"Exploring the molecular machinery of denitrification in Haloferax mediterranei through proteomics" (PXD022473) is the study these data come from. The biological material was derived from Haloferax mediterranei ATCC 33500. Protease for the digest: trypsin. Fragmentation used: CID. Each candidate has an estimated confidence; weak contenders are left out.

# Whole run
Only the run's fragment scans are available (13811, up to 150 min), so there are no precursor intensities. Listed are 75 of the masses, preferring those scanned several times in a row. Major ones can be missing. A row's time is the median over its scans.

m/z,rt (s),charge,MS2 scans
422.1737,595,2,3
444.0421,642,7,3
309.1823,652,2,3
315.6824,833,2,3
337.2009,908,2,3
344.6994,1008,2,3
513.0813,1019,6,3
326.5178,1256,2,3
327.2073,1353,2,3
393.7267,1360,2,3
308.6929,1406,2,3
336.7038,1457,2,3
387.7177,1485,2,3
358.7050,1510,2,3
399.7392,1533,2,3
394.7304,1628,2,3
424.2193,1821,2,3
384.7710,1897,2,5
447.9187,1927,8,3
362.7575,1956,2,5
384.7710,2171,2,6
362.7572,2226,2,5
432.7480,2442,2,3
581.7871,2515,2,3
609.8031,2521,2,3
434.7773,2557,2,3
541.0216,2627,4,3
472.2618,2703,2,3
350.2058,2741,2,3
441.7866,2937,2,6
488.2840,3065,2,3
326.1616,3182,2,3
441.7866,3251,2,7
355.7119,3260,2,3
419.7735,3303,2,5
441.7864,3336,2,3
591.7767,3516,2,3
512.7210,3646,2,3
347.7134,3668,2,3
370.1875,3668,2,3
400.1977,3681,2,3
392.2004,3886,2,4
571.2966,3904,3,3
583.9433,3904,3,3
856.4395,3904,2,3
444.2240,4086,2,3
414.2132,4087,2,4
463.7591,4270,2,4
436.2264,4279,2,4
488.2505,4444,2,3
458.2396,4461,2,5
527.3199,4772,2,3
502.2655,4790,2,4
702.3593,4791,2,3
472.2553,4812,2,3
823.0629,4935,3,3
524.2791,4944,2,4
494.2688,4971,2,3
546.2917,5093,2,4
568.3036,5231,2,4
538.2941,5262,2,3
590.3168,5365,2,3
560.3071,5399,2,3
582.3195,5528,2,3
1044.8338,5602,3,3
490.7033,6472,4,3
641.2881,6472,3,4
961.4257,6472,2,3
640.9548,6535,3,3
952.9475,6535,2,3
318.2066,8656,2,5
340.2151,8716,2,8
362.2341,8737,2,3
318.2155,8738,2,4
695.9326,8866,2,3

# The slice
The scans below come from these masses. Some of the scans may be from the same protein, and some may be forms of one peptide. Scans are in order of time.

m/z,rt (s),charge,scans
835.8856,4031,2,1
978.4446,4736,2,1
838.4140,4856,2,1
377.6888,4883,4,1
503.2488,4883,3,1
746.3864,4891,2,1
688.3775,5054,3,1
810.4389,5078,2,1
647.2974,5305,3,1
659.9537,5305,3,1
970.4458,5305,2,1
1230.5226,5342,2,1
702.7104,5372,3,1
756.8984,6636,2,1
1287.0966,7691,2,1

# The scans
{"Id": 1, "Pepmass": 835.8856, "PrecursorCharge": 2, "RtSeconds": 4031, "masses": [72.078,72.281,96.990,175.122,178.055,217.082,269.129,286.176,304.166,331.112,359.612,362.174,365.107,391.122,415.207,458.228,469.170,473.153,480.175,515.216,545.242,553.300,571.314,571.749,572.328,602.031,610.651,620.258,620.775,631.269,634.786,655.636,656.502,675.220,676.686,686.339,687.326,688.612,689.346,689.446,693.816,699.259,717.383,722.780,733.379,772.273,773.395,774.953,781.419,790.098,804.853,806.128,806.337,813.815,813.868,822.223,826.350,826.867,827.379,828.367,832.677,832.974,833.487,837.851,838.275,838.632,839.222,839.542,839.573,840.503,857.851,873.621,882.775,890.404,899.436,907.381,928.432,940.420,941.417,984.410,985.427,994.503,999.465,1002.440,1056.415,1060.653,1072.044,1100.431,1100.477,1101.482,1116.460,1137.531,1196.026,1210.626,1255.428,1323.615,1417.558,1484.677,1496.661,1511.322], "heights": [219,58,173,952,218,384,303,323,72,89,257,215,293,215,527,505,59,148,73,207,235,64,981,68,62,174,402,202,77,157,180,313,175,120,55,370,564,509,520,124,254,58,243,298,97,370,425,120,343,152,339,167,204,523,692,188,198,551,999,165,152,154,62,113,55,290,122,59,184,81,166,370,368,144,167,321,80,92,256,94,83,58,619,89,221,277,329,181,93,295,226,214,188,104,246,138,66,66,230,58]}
Annotation: none made
Sequences that fit: unknown

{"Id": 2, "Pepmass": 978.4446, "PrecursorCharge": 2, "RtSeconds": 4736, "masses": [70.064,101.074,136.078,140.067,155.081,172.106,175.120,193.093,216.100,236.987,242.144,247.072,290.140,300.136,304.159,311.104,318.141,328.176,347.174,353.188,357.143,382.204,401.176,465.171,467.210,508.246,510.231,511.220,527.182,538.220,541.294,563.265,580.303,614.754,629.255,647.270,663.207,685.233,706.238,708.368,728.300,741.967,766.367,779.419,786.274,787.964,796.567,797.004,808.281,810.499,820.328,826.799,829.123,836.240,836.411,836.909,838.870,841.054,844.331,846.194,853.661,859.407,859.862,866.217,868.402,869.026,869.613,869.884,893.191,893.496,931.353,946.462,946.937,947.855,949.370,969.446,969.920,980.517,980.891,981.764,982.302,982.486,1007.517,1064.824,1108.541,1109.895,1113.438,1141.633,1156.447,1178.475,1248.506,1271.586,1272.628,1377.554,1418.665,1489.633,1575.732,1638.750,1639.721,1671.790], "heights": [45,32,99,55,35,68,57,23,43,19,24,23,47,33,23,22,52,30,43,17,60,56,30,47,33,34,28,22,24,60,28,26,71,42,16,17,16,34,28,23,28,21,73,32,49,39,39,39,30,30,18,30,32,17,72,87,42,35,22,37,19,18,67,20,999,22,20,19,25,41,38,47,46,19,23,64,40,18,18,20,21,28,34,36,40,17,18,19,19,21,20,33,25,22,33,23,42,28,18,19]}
Annotation:
70.064 → immonium P
136.078 → immonium Y
155.081 → int(PG)
175.120 → y(1)
300.136 → b(3)-H2O
304.159 → y(2)
311.104 → int(YM[Oxidation])
318.141 → b(3)
510.231 → a(5)
527.182 → int(M[Oxidation]YTD)
538.220 → b(5)
580.303 → y(4)
708.368 → y(5)
779.419 → y(6)
859.407 → y(14)-H2O++
868.402 → y(14)++
931.353 → b(8)-H2O
949.370 → b(8)
969.446 → precursor-H2O++
969.920 → precursor-NH3++
1007.517 → y(8)
1248.506 → b(11)
1418.665 → y(11)
1638.750 → y(13)
1671.790 → y(14)-CH4SO
Sequences that fit:
- GYPGYM[Oxidation]YTDLAQLYER (confidence 99%)

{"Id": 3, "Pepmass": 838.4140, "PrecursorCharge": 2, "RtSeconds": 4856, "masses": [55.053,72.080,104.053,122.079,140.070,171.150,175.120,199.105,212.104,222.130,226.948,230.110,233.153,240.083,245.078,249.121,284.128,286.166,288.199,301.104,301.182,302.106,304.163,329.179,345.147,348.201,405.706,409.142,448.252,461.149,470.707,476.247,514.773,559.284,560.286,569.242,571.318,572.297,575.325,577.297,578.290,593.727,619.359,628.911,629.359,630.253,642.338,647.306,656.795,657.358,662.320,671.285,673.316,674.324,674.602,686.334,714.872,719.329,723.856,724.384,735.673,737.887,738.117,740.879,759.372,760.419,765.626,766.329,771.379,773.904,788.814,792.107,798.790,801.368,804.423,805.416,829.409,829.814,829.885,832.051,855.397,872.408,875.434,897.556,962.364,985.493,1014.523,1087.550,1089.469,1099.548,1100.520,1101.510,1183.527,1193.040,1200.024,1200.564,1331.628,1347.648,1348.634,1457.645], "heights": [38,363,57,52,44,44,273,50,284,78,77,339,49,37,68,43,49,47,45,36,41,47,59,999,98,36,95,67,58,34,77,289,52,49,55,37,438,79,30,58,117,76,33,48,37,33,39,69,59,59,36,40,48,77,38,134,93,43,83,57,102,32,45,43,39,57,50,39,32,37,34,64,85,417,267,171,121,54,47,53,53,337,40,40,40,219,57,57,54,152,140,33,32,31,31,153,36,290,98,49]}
Annotation:
72.080 → immonium V
175.120 → y(1)
212.104 → b(2)-H2O
230.110 → b(2)
249.121 → int(FT)
301.182 → a(3)
304.163 → y(2)
329.179 → b(3)
448.252 → a(4)
476.247 → b(4)
559.284 → b(5)-H2O
571.318 → y(5)
577.297 → b(5)
674.324 → y(12)++
686.334 → y(6)
714.872 → y(13)-H2O++
723.856 → y(13)++
801.368 → y(7)
804.423 → b(7)
829.409 → precursor-H2O++
855.397 → y(8)-NH3
872.408 → y(8)
985.493 → y(9)
1099.548 → y(10)
1200.564 → y(11)
1347.648 → y(12)
Sequences that fit:
- [Carbamyl]-SVVFTNLADDPAVER (confidence 90%)

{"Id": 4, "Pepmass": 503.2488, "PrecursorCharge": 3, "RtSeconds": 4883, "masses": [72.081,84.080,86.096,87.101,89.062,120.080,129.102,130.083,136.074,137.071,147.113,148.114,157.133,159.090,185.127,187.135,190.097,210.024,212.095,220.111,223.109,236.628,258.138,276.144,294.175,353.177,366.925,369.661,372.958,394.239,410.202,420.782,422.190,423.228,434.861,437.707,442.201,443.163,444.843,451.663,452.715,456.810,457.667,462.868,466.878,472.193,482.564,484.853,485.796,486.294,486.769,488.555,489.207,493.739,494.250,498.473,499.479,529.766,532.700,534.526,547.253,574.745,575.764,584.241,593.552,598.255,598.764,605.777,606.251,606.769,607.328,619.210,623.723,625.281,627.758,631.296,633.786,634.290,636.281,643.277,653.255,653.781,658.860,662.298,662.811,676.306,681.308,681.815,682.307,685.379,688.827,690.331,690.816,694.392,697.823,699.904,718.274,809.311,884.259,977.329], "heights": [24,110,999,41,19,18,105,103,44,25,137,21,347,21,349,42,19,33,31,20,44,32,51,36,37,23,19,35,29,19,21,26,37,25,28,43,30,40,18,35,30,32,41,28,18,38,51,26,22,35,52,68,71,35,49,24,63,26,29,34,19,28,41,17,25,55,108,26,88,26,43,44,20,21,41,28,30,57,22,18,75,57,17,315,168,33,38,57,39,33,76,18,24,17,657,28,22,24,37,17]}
Annotation: none made
Sequences that fit: not identified

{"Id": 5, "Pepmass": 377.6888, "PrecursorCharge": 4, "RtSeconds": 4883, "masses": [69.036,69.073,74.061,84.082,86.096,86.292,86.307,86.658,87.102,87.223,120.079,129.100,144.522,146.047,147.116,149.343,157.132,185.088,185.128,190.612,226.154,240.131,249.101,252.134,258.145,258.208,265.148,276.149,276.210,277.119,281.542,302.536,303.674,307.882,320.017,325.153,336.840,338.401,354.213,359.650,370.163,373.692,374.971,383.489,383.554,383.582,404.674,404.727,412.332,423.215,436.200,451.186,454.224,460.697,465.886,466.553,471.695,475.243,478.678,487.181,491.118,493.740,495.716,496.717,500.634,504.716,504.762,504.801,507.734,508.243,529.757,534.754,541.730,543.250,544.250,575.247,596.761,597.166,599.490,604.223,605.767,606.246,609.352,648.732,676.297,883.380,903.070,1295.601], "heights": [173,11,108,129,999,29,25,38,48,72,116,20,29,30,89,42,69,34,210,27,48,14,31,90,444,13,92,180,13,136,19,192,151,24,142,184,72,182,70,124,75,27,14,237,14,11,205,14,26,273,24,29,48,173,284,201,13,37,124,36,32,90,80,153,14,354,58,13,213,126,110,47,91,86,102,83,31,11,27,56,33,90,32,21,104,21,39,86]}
Annotation: none made
Sequences that fit: not identified

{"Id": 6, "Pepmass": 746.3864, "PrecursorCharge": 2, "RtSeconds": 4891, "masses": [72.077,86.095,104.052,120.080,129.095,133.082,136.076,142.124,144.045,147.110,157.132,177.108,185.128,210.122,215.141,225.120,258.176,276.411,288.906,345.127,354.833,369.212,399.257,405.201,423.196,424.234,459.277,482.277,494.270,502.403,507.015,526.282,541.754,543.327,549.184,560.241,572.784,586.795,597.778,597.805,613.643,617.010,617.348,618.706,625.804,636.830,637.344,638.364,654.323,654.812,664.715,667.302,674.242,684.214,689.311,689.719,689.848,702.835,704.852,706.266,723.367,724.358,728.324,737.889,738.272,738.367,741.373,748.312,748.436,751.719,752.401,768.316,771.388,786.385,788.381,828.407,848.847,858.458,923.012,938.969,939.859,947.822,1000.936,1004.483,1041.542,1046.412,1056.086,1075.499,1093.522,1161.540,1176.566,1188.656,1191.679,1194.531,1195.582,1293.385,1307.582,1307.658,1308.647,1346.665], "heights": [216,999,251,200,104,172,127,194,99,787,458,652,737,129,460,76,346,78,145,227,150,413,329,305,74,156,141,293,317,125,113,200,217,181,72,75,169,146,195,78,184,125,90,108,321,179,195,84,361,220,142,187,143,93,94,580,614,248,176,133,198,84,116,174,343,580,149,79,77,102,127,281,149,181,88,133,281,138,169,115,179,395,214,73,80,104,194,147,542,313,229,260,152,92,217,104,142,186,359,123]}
Annotation:
86.095 → immonium L/I
120.080 → immonium F
136.076 → immonium Y
147.110 → y(1)
157.132 → a(2)
185.128 → b(2)
399.257 → b(4)
494.270 → y(4)
597.778 → y(10)++
654.323 → y(11)++
689.848 → y(12)++
737.889 → precursor-NH3++
752.401 → y(6)-H2O
1075.499 → y(9)-H2O
1093.522 → y(9)
1176.566 → y(10)-H2O
1307.658 → y(11)
Sequences that fit:
- LALTTAEYLAFEK + a sodium ion in place of a proton (+21.982 Da) (site open) (confidence 90%)

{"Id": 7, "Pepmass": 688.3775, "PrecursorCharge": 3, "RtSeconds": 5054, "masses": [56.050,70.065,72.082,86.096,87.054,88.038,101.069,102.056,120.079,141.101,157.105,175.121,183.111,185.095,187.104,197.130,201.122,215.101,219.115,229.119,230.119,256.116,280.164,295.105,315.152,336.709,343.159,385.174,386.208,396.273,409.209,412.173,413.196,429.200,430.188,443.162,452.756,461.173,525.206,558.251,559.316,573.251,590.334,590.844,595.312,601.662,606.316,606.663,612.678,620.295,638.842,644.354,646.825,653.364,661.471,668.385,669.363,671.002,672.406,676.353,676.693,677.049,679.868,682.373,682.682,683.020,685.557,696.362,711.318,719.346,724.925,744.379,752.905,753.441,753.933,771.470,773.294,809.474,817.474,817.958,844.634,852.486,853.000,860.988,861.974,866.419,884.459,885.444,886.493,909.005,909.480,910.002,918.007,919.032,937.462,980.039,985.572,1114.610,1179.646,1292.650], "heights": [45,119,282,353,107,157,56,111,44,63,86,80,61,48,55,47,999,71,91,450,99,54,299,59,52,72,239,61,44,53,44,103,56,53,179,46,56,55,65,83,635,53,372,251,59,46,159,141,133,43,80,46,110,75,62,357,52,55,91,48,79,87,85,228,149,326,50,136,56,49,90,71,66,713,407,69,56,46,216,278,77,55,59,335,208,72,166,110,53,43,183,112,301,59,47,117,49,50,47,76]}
Annotation:
70.065 → immonium P
72.082 → immonium V
86.096 → immonium L/I
87.054 → immonium N
88.038 → a(1)
101.069 → immonium Q
175.121 → y(1)
197.130 → int(PV)
201.122 → a(2)
215.101 → int(VD)
229.119 → b(2)
280.164 → y(5)++
336.709 → y(6)++
343.159 → b(3)
409.209 → int(PPVD)
430.188 → b(4)
558.251 → b(5)
559.316 → y(5)
590.334 → y(11)++
646.825 → b(12)++
668.385 → y(12)++
672.406 → y(6)
682.373 → precursor-H2O+++
696.362 → b(13)++
711.318 → b(7)-NH3
724.925 → y(13)++
752.905 → b(14)++
753.441 → y(14)++
771.470 → y(7)
817.474 → y(15)++
852.486 → y(16)-NH3++
860.988 → y(16)++
884.459 → b(8)
886.493 → y(8)
909.005 → y(17)-H2O++
909.480 → y(17)-NH3++
918.007 → y(17)++
985.572 → y(9)
1292.650 → b(12)
Sequences that fit:
- DLNSQGLRPPVDVLPSLSR (confidence 99%)

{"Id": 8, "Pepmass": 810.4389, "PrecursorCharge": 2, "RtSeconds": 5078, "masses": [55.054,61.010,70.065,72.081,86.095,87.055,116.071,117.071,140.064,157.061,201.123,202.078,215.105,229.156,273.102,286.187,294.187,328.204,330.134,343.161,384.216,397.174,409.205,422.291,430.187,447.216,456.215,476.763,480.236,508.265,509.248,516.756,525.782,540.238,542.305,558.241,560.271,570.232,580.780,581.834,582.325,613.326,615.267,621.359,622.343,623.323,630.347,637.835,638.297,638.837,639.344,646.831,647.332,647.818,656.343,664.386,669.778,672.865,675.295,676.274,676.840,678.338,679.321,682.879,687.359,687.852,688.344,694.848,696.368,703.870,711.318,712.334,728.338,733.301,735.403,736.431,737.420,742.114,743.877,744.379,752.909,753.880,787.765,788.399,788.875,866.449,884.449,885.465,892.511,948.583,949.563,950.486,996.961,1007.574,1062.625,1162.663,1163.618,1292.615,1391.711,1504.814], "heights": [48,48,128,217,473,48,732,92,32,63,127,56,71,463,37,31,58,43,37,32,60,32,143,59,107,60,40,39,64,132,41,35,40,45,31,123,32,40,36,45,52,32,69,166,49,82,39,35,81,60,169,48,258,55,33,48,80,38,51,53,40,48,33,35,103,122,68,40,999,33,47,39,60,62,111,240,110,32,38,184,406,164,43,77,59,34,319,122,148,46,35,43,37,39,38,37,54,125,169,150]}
Against scan 7, this peptide measures about 443.25 Da lighter. The peaks in common include that scan's b(3), b(4), b(5), b(8), b(12)++, b(13)++ and b(14)++. Moved by the same mass: scan 7's y(5) to 116.071 (y(1) here), y(6) to 229.156 (y(2) here).
Annotation:
70.065 → immonium P
72.081 → immonium V
86.095 → immonium L/I
87.055 → immonium N
116.071 → y(1)
201.123 → a(2)
229.156 → y(2)
343.161 → b(3)
409.205 → int(PPVD)
430.187 → b(4)
540.238 → b(5)-H2O
558.241 → b(5)
615.267 → b(6)
621.359 → y(6)-H2O
630.347 → y(12)-H2O++
637.835 → b(12)-H2O++
646.831 → b(12)++
687.359 → b(13)-H2O++
687.852 → b(13)-NH3++
696.368 → b(13)++
711.318 → b(7)-NH3
736.431 → y(7)
752.909 → b(14)++
866.449 → b(8)-H2O
884.449 → b(8)
892.511 → y(8)
1062.625 → y(10)
1391.711 → b(13)
1504.814 → b(14)
Sequences that fit:
- DLNSQGLRPPVDVLP (confidence 99%)

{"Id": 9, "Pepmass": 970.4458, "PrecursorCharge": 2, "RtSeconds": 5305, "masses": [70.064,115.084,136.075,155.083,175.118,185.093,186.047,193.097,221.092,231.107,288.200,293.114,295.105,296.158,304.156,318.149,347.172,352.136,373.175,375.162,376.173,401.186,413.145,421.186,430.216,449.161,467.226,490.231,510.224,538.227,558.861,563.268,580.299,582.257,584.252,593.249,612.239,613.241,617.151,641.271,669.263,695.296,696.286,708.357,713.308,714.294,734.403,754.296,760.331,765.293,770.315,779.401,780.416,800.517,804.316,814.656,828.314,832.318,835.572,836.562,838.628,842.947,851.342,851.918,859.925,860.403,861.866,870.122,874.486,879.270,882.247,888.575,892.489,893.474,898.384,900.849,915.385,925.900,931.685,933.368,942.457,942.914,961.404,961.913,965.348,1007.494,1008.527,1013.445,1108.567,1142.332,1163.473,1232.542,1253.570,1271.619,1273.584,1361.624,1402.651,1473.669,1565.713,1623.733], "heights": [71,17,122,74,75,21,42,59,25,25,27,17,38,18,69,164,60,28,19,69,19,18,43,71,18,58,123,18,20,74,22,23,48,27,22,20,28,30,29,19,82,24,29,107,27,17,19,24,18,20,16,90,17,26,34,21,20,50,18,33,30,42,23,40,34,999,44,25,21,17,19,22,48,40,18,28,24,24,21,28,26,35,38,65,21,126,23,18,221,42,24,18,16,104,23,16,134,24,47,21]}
Compared with scan 2, the neutral mass is about 16.00 Da lighter. The peaks in common include that scan's b(3), b(5), y(1), y(2), y(4), y(5), y(6) and y(8). Shifted by that mass, divided by the ion's charge: that scan's b(8) to 933.368, y(11) to 1402.651, y(14)++ to 860.403.
Annotation:
70.064 → immonium P
136.075 → immonium Y
175.118 → y(1)
193.097 → a(2)
221.092 → b(2)
304.156 → y(2)
318.149 → b(3)
347.172 → a(4)
375.162 → b(4)
467.226 → y(3)
538.227 → b(5)
563.268 → y(4)-NH3
580.299 → y(4)
641.271 → a(6)
669.263 → b(6)
708.357 → y(5)
779.401 → y(6)
832.318 → b(7)
860.403 → y(14)++
874.486 → y(7)-H2O
892.489 → y(7)
915.385 → b(8)-H2O
933.368 → b(8)
961.913 → precursor-NH3++
1007.494 → y(8)
1108.567 → y(9)
1232.542 → b(11)
1271.619 → y(10)
1402.651 → y(11)
1473.669 → b(13)
1565.713 → y(12)
Sequences that fit:
- GYPGYMYTDLAQLYER (confidence 99%)

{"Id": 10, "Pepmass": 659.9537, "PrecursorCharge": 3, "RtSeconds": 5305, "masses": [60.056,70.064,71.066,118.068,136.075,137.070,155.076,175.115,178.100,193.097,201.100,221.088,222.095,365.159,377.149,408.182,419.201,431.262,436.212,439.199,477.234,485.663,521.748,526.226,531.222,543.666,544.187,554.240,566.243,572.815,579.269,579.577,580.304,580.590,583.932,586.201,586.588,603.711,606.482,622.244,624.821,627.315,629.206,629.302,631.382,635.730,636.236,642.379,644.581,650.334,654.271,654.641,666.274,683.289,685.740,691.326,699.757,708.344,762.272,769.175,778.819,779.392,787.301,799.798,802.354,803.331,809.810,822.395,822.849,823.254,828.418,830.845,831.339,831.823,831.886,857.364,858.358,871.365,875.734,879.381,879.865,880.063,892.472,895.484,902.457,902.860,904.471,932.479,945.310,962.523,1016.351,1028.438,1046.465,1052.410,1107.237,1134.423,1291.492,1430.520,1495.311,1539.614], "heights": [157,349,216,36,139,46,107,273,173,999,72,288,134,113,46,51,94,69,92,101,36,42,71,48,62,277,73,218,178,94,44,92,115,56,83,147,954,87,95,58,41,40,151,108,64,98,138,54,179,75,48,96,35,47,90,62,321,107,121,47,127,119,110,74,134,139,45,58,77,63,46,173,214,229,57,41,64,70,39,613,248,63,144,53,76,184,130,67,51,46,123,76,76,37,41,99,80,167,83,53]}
Annotation:
70.064 → immonium P
136.075 → immonium Y
175.115 → y(1)
193.097 → a(2)
221.088 → b(2)
580.304 → y(4)
654.271 → precursor-NH3+++
691.326 → y(5)-NH3
708.344 → y(5)
779.392 → y(6)
830.845 → y(13)++
831.339 → y(13)++ isotope
879.381 → y(14)++
892.472 → y(7)
1028.438 → y(8)-NH3
Sequences that fit:
- GYPGYMYTDLAQLYER and a potassium ion in place of a proton (+37.956 Da), position not fixed by the fragments (confidence 40%)
- anything else (confidence 60%)

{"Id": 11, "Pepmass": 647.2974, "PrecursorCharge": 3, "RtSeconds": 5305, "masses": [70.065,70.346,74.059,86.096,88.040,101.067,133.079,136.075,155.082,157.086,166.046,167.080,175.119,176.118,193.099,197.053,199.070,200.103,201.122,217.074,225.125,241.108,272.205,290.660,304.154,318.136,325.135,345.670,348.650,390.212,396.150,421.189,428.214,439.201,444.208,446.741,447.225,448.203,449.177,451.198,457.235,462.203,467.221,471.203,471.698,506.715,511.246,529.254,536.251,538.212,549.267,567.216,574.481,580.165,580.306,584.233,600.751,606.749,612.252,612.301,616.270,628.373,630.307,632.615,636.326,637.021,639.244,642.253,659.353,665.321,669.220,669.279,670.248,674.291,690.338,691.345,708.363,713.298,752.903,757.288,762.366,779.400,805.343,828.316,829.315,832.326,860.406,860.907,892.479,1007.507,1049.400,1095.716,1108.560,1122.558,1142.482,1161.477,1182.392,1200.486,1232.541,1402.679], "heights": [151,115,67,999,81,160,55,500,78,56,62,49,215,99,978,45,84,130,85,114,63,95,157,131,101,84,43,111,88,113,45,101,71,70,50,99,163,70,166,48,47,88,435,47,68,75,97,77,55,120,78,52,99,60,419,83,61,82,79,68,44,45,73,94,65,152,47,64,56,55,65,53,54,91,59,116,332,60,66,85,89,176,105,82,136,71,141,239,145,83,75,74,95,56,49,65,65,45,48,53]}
Same neutral mass as scan 9, in a different charge state and at about the same time. Recurring here: that scan's y(4), y(5), y(6), y(7), y(8), y(9), y(11) and y(14)++.
Annotation:
70.065 → immonium P
74.059 → immonium T
86.096 → immonium L/I
88.040 → immonium D
136.075 → immonium Y
155.082 → int(PG)
175.119 → y(1)
193.099 → a(2)
200.103 → int(AQ)
290.660 → y(4)++
390.212 → y(6)++
428.214 → int(DLAQ)
446.741 → y(7)++
467.221 → y(3)
580.306 → y(4)
636.326 → y(10)++
669.279 → b(6)
691.345 → y(5)-NH3
708.363 → y(5)
713.298 → int(PGYMYT)
762.366 → y(6)-NH3
779.400 → y(6)
832.326 → b(7)
860.406 → y(14)++
860.907 → y(14)++ isotope
892.479 → y(7)
1007.507 → y(8)
1108.560 → y(9)
1161.477 → b(10)
1232.541 → b(11)
1402.679 → y(11)
Sequences that fit:
- GYPGYMYTDLAQLYER (confidence 99%)

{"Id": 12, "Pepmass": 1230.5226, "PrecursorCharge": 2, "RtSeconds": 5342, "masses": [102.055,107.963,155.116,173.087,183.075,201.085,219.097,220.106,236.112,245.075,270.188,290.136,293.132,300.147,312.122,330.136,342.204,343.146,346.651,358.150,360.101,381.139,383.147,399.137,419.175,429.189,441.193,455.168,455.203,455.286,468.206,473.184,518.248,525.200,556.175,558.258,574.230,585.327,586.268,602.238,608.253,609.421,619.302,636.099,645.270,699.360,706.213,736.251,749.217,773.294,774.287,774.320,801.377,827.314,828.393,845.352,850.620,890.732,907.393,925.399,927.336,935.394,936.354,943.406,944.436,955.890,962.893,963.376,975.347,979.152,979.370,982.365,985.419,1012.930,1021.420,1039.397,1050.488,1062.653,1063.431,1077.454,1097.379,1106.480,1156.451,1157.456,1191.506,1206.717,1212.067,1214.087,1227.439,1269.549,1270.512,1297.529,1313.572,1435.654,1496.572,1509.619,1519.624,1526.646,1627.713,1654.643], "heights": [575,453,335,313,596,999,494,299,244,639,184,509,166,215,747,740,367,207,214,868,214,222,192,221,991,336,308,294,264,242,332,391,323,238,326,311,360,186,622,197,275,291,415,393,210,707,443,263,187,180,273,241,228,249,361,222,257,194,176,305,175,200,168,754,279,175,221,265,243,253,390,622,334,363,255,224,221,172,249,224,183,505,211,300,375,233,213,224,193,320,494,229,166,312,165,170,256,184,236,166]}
Annotation:
102.055 → immonium E
201.085 → y(2)-H2O
219.097 → y(2)
290.136 → y(3)
342.204 → int(DLI)
360.101 → int(DED)
419.175 → y(4)
455.168 → b(4)-H2O
473.184 → b(4)
518.248 → y(5)
586.268 → b(5)
619.302 → y(6)
699.360 → b(6)
801.377 → y(8)-H2O
828.393 → b(7)
925.399 → b(8)-H2O
1063.431 → y(10)
1106.480 → b(9)
1191.506 → y(11)
1269.549 → b(10)
1509.619 → b(12)-NH3
1526.646 → b(12)
Sequences that fit:
- IDEDLIEDYYQEDAETVEAEA (confidence 99%)

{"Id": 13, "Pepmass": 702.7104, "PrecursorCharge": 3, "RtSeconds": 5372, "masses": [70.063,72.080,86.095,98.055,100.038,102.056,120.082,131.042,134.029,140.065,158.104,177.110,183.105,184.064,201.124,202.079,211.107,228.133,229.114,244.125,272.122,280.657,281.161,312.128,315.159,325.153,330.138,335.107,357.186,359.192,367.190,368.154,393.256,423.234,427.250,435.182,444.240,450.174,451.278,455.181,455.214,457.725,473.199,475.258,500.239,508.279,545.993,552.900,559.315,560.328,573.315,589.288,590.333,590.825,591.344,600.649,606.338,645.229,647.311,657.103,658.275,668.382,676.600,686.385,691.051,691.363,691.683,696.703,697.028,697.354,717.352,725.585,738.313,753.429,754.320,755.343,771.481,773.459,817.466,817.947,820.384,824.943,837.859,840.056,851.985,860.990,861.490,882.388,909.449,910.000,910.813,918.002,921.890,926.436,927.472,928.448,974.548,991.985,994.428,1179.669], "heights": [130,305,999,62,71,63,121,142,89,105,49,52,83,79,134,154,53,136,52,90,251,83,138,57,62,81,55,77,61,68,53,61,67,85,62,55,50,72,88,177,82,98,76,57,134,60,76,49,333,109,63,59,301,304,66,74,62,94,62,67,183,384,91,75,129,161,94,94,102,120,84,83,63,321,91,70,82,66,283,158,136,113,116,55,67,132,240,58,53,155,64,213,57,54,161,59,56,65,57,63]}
Against scan 7, this peptide measures about 43.00 Da heavier. Recurring here: scan 7's y(5), y(7), y(11)++, y(12)++, y(14)++, y(15)++, y(16)++ and y(17)++. Moved by the same mass: scan 7's b(2) to 272.122, b(4) to 473.199, b(8) to 927.472.
Annotation:
70.063 → immonium P
72.080 → immonium V
86.095 → immonium L/I
131.042 → a(1)
202.079 → int(NS)
228.133 → int(LN)
244.125 → a(2)
272.122 → b(2)
312.128 → int(NSQ-H2O)
330.138 → int(NSQ)
368.154 → b(3)-H2O
427.250 → int(VDVL)
455.181 → b(4)-H2O
473.199 → b(4)
559.315 → y(5)
590.333 → y(11)++
658.275 → b(6)
668.382 → y(12)++
696.703 → precursor-H2O+++
697.028 → precursor-NH3+++
753.429 → y(14)++
754.320 → b(7)-NH3
771.481 → y(7)
817.466 → y(15)++
851.985 → y(16)-H2O++
860.990 → y(16)++
861.490 → y(16)++ isotope
909.449 → b(8)-H2O
918.002 → y(17)++
927.472 → b(8)
974.548 → y(18)++
1179.669 → y(11)
Sequences that fit:
- [Carbamyl]-DLNSQGLRPPVDVLPSLSR (confidence 80%)
- anything else (confidence 20%)

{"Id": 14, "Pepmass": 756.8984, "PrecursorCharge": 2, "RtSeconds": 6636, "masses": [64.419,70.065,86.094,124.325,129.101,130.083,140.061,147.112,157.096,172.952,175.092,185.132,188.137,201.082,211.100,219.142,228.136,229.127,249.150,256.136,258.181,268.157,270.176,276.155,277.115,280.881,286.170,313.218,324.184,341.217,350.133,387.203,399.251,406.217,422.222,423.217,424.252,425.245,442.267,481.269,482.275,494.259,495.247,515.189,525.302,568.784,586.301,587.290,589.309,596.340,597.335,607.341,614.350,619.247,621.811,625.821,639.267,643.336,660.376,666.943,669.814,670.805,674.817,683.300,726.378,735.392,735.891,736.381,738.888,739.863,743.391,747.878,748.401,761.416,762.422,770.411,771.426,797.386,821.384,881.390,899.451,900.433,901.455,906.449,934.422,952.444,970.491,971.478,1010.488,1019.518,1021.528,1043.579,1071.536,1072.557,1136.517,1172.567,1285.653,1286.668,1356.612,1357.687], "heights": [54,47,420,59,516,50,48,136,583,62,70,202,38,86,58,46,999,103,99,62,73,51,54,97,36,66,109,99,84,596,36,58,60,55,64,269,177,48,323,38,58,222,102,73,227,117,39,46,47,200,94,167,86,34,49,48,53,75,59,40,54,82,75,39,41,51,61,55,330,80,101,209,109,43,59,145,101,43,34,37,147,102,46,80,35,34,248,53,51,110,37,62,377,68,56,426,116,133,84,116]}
Annotation:
86.094 → immonium L/I
129.101 → a(1)
147.112 → y(1)
157.096 → b(1)
228.136 → b(2)
276.155 → y(2)
277.115 → int(FE)
313.218 → a(3)
341.217 → b(3)
423.217 → y(3)
424.252 → b(4)-H2O
442.267 → b(4)
494.259 → y(4)
525.302 → b(5)-H2O
596.340 → b(6)-H2O
607.341 → y(5)
614.350 → b(6)
643.336 → y(11)++
743.391 → b(7)
748.401 → precursor-NH3++
770.411 → y(6)
899.451 → y(7)
906.449 → b(8)
970.491 → y(8)
1071.536 → y(9)
1072.557 → b(10)-H2O
1172.567 → y(10)
1285.653 → y(11)
Sequences that fit:
- [Carbamyl]-LALTTAEYLAFEK (confidence 90%)

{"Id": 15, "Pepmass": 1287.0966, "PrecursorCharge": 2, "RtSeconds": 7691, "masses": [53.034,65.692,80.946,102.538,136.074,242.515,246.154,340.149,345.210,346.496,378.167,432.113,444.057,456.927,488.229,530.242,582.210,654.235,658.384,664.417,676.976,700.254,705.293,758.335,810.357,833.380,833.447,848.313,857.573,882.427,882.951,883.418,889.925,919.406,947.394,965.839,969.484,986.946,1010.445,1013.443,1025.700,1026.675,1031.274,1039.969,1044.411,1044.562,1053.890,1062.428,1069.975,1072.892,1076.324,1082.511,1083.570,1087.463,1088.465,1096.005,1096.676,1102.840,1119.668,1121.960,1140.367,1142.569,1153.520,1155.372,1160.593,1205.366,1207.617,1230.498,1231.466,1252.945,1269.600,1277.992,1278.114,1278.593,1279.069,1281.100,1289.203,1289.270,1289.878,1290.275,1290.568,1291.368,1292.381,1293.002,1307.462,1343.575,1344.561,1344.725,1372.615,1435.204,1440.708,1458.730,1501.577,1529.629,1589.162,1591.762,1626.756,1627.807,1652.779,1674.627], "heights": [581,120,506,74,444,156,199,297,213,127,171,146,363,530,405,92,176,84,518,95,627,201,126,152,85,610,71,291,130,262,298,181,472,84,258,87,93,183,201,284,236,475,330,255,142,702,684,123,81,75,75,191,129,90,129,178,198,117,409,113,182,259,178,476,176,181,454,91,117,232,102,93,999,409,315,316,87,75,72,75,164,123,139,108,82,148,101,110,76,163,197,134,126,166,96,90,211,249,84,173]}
Annotation: none made
Sequences that fit: no reliable match

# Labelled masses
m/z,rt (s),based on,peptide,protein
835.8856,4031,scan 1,unlabelled,-
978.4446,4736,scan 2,GYPGYM[Oxidation]YTDLAQLYER,atpB
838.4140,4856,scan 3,[Carbamyl]-SVVFTNLADDPAVER,atpB
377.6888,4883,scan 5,unlabelled,-
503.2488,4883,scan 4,unlabelled,-
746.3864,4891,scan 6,"LALTTAEYLAFEK, carrying a sodium ion in place of a proton (+21.982 Da) at an undetermined site",atpB
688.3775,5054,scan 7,DLNSQGLRPPVDVLPSLSR,atpB
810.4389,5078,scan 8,DLNSQGLRPPVDVLP,atpB
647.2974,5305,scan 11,GYPGYMYTDLAQLYER,atpB
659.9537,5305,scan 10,"GYPGYMYTDLAQLYER and a potassium ion in place of a proton (+37.956 Da), position not fixed by the fragments (only a guess)","atpB, if the peptide is right"
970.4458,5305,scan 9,GYPGYMYTDLAQLYER,atpB
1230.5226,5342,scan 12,IDEDLIEDYYQEDAETVEAEA,atpB
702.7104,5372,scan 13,[Carbamyl]-DLNSQGLRPPVDVLPSLSR (uncertain),"atpB, if the peptide is right"
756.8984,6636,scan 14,[Carbamyl]-LALTTAEYLAFEK,atpB
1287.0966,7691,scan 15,unlabelled,-

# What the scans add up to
- Scans 2, 3, 6, 7, 8, 9, 11, 12 and 14: 6 peptides of A-type ATP synthase subunit B (atpB, I3R1D2). These scans cover residues 210-224, 230-242, 275-290, 335-353 and 448-468 of its 468 residues. Scans 10 and 13 may belong here too.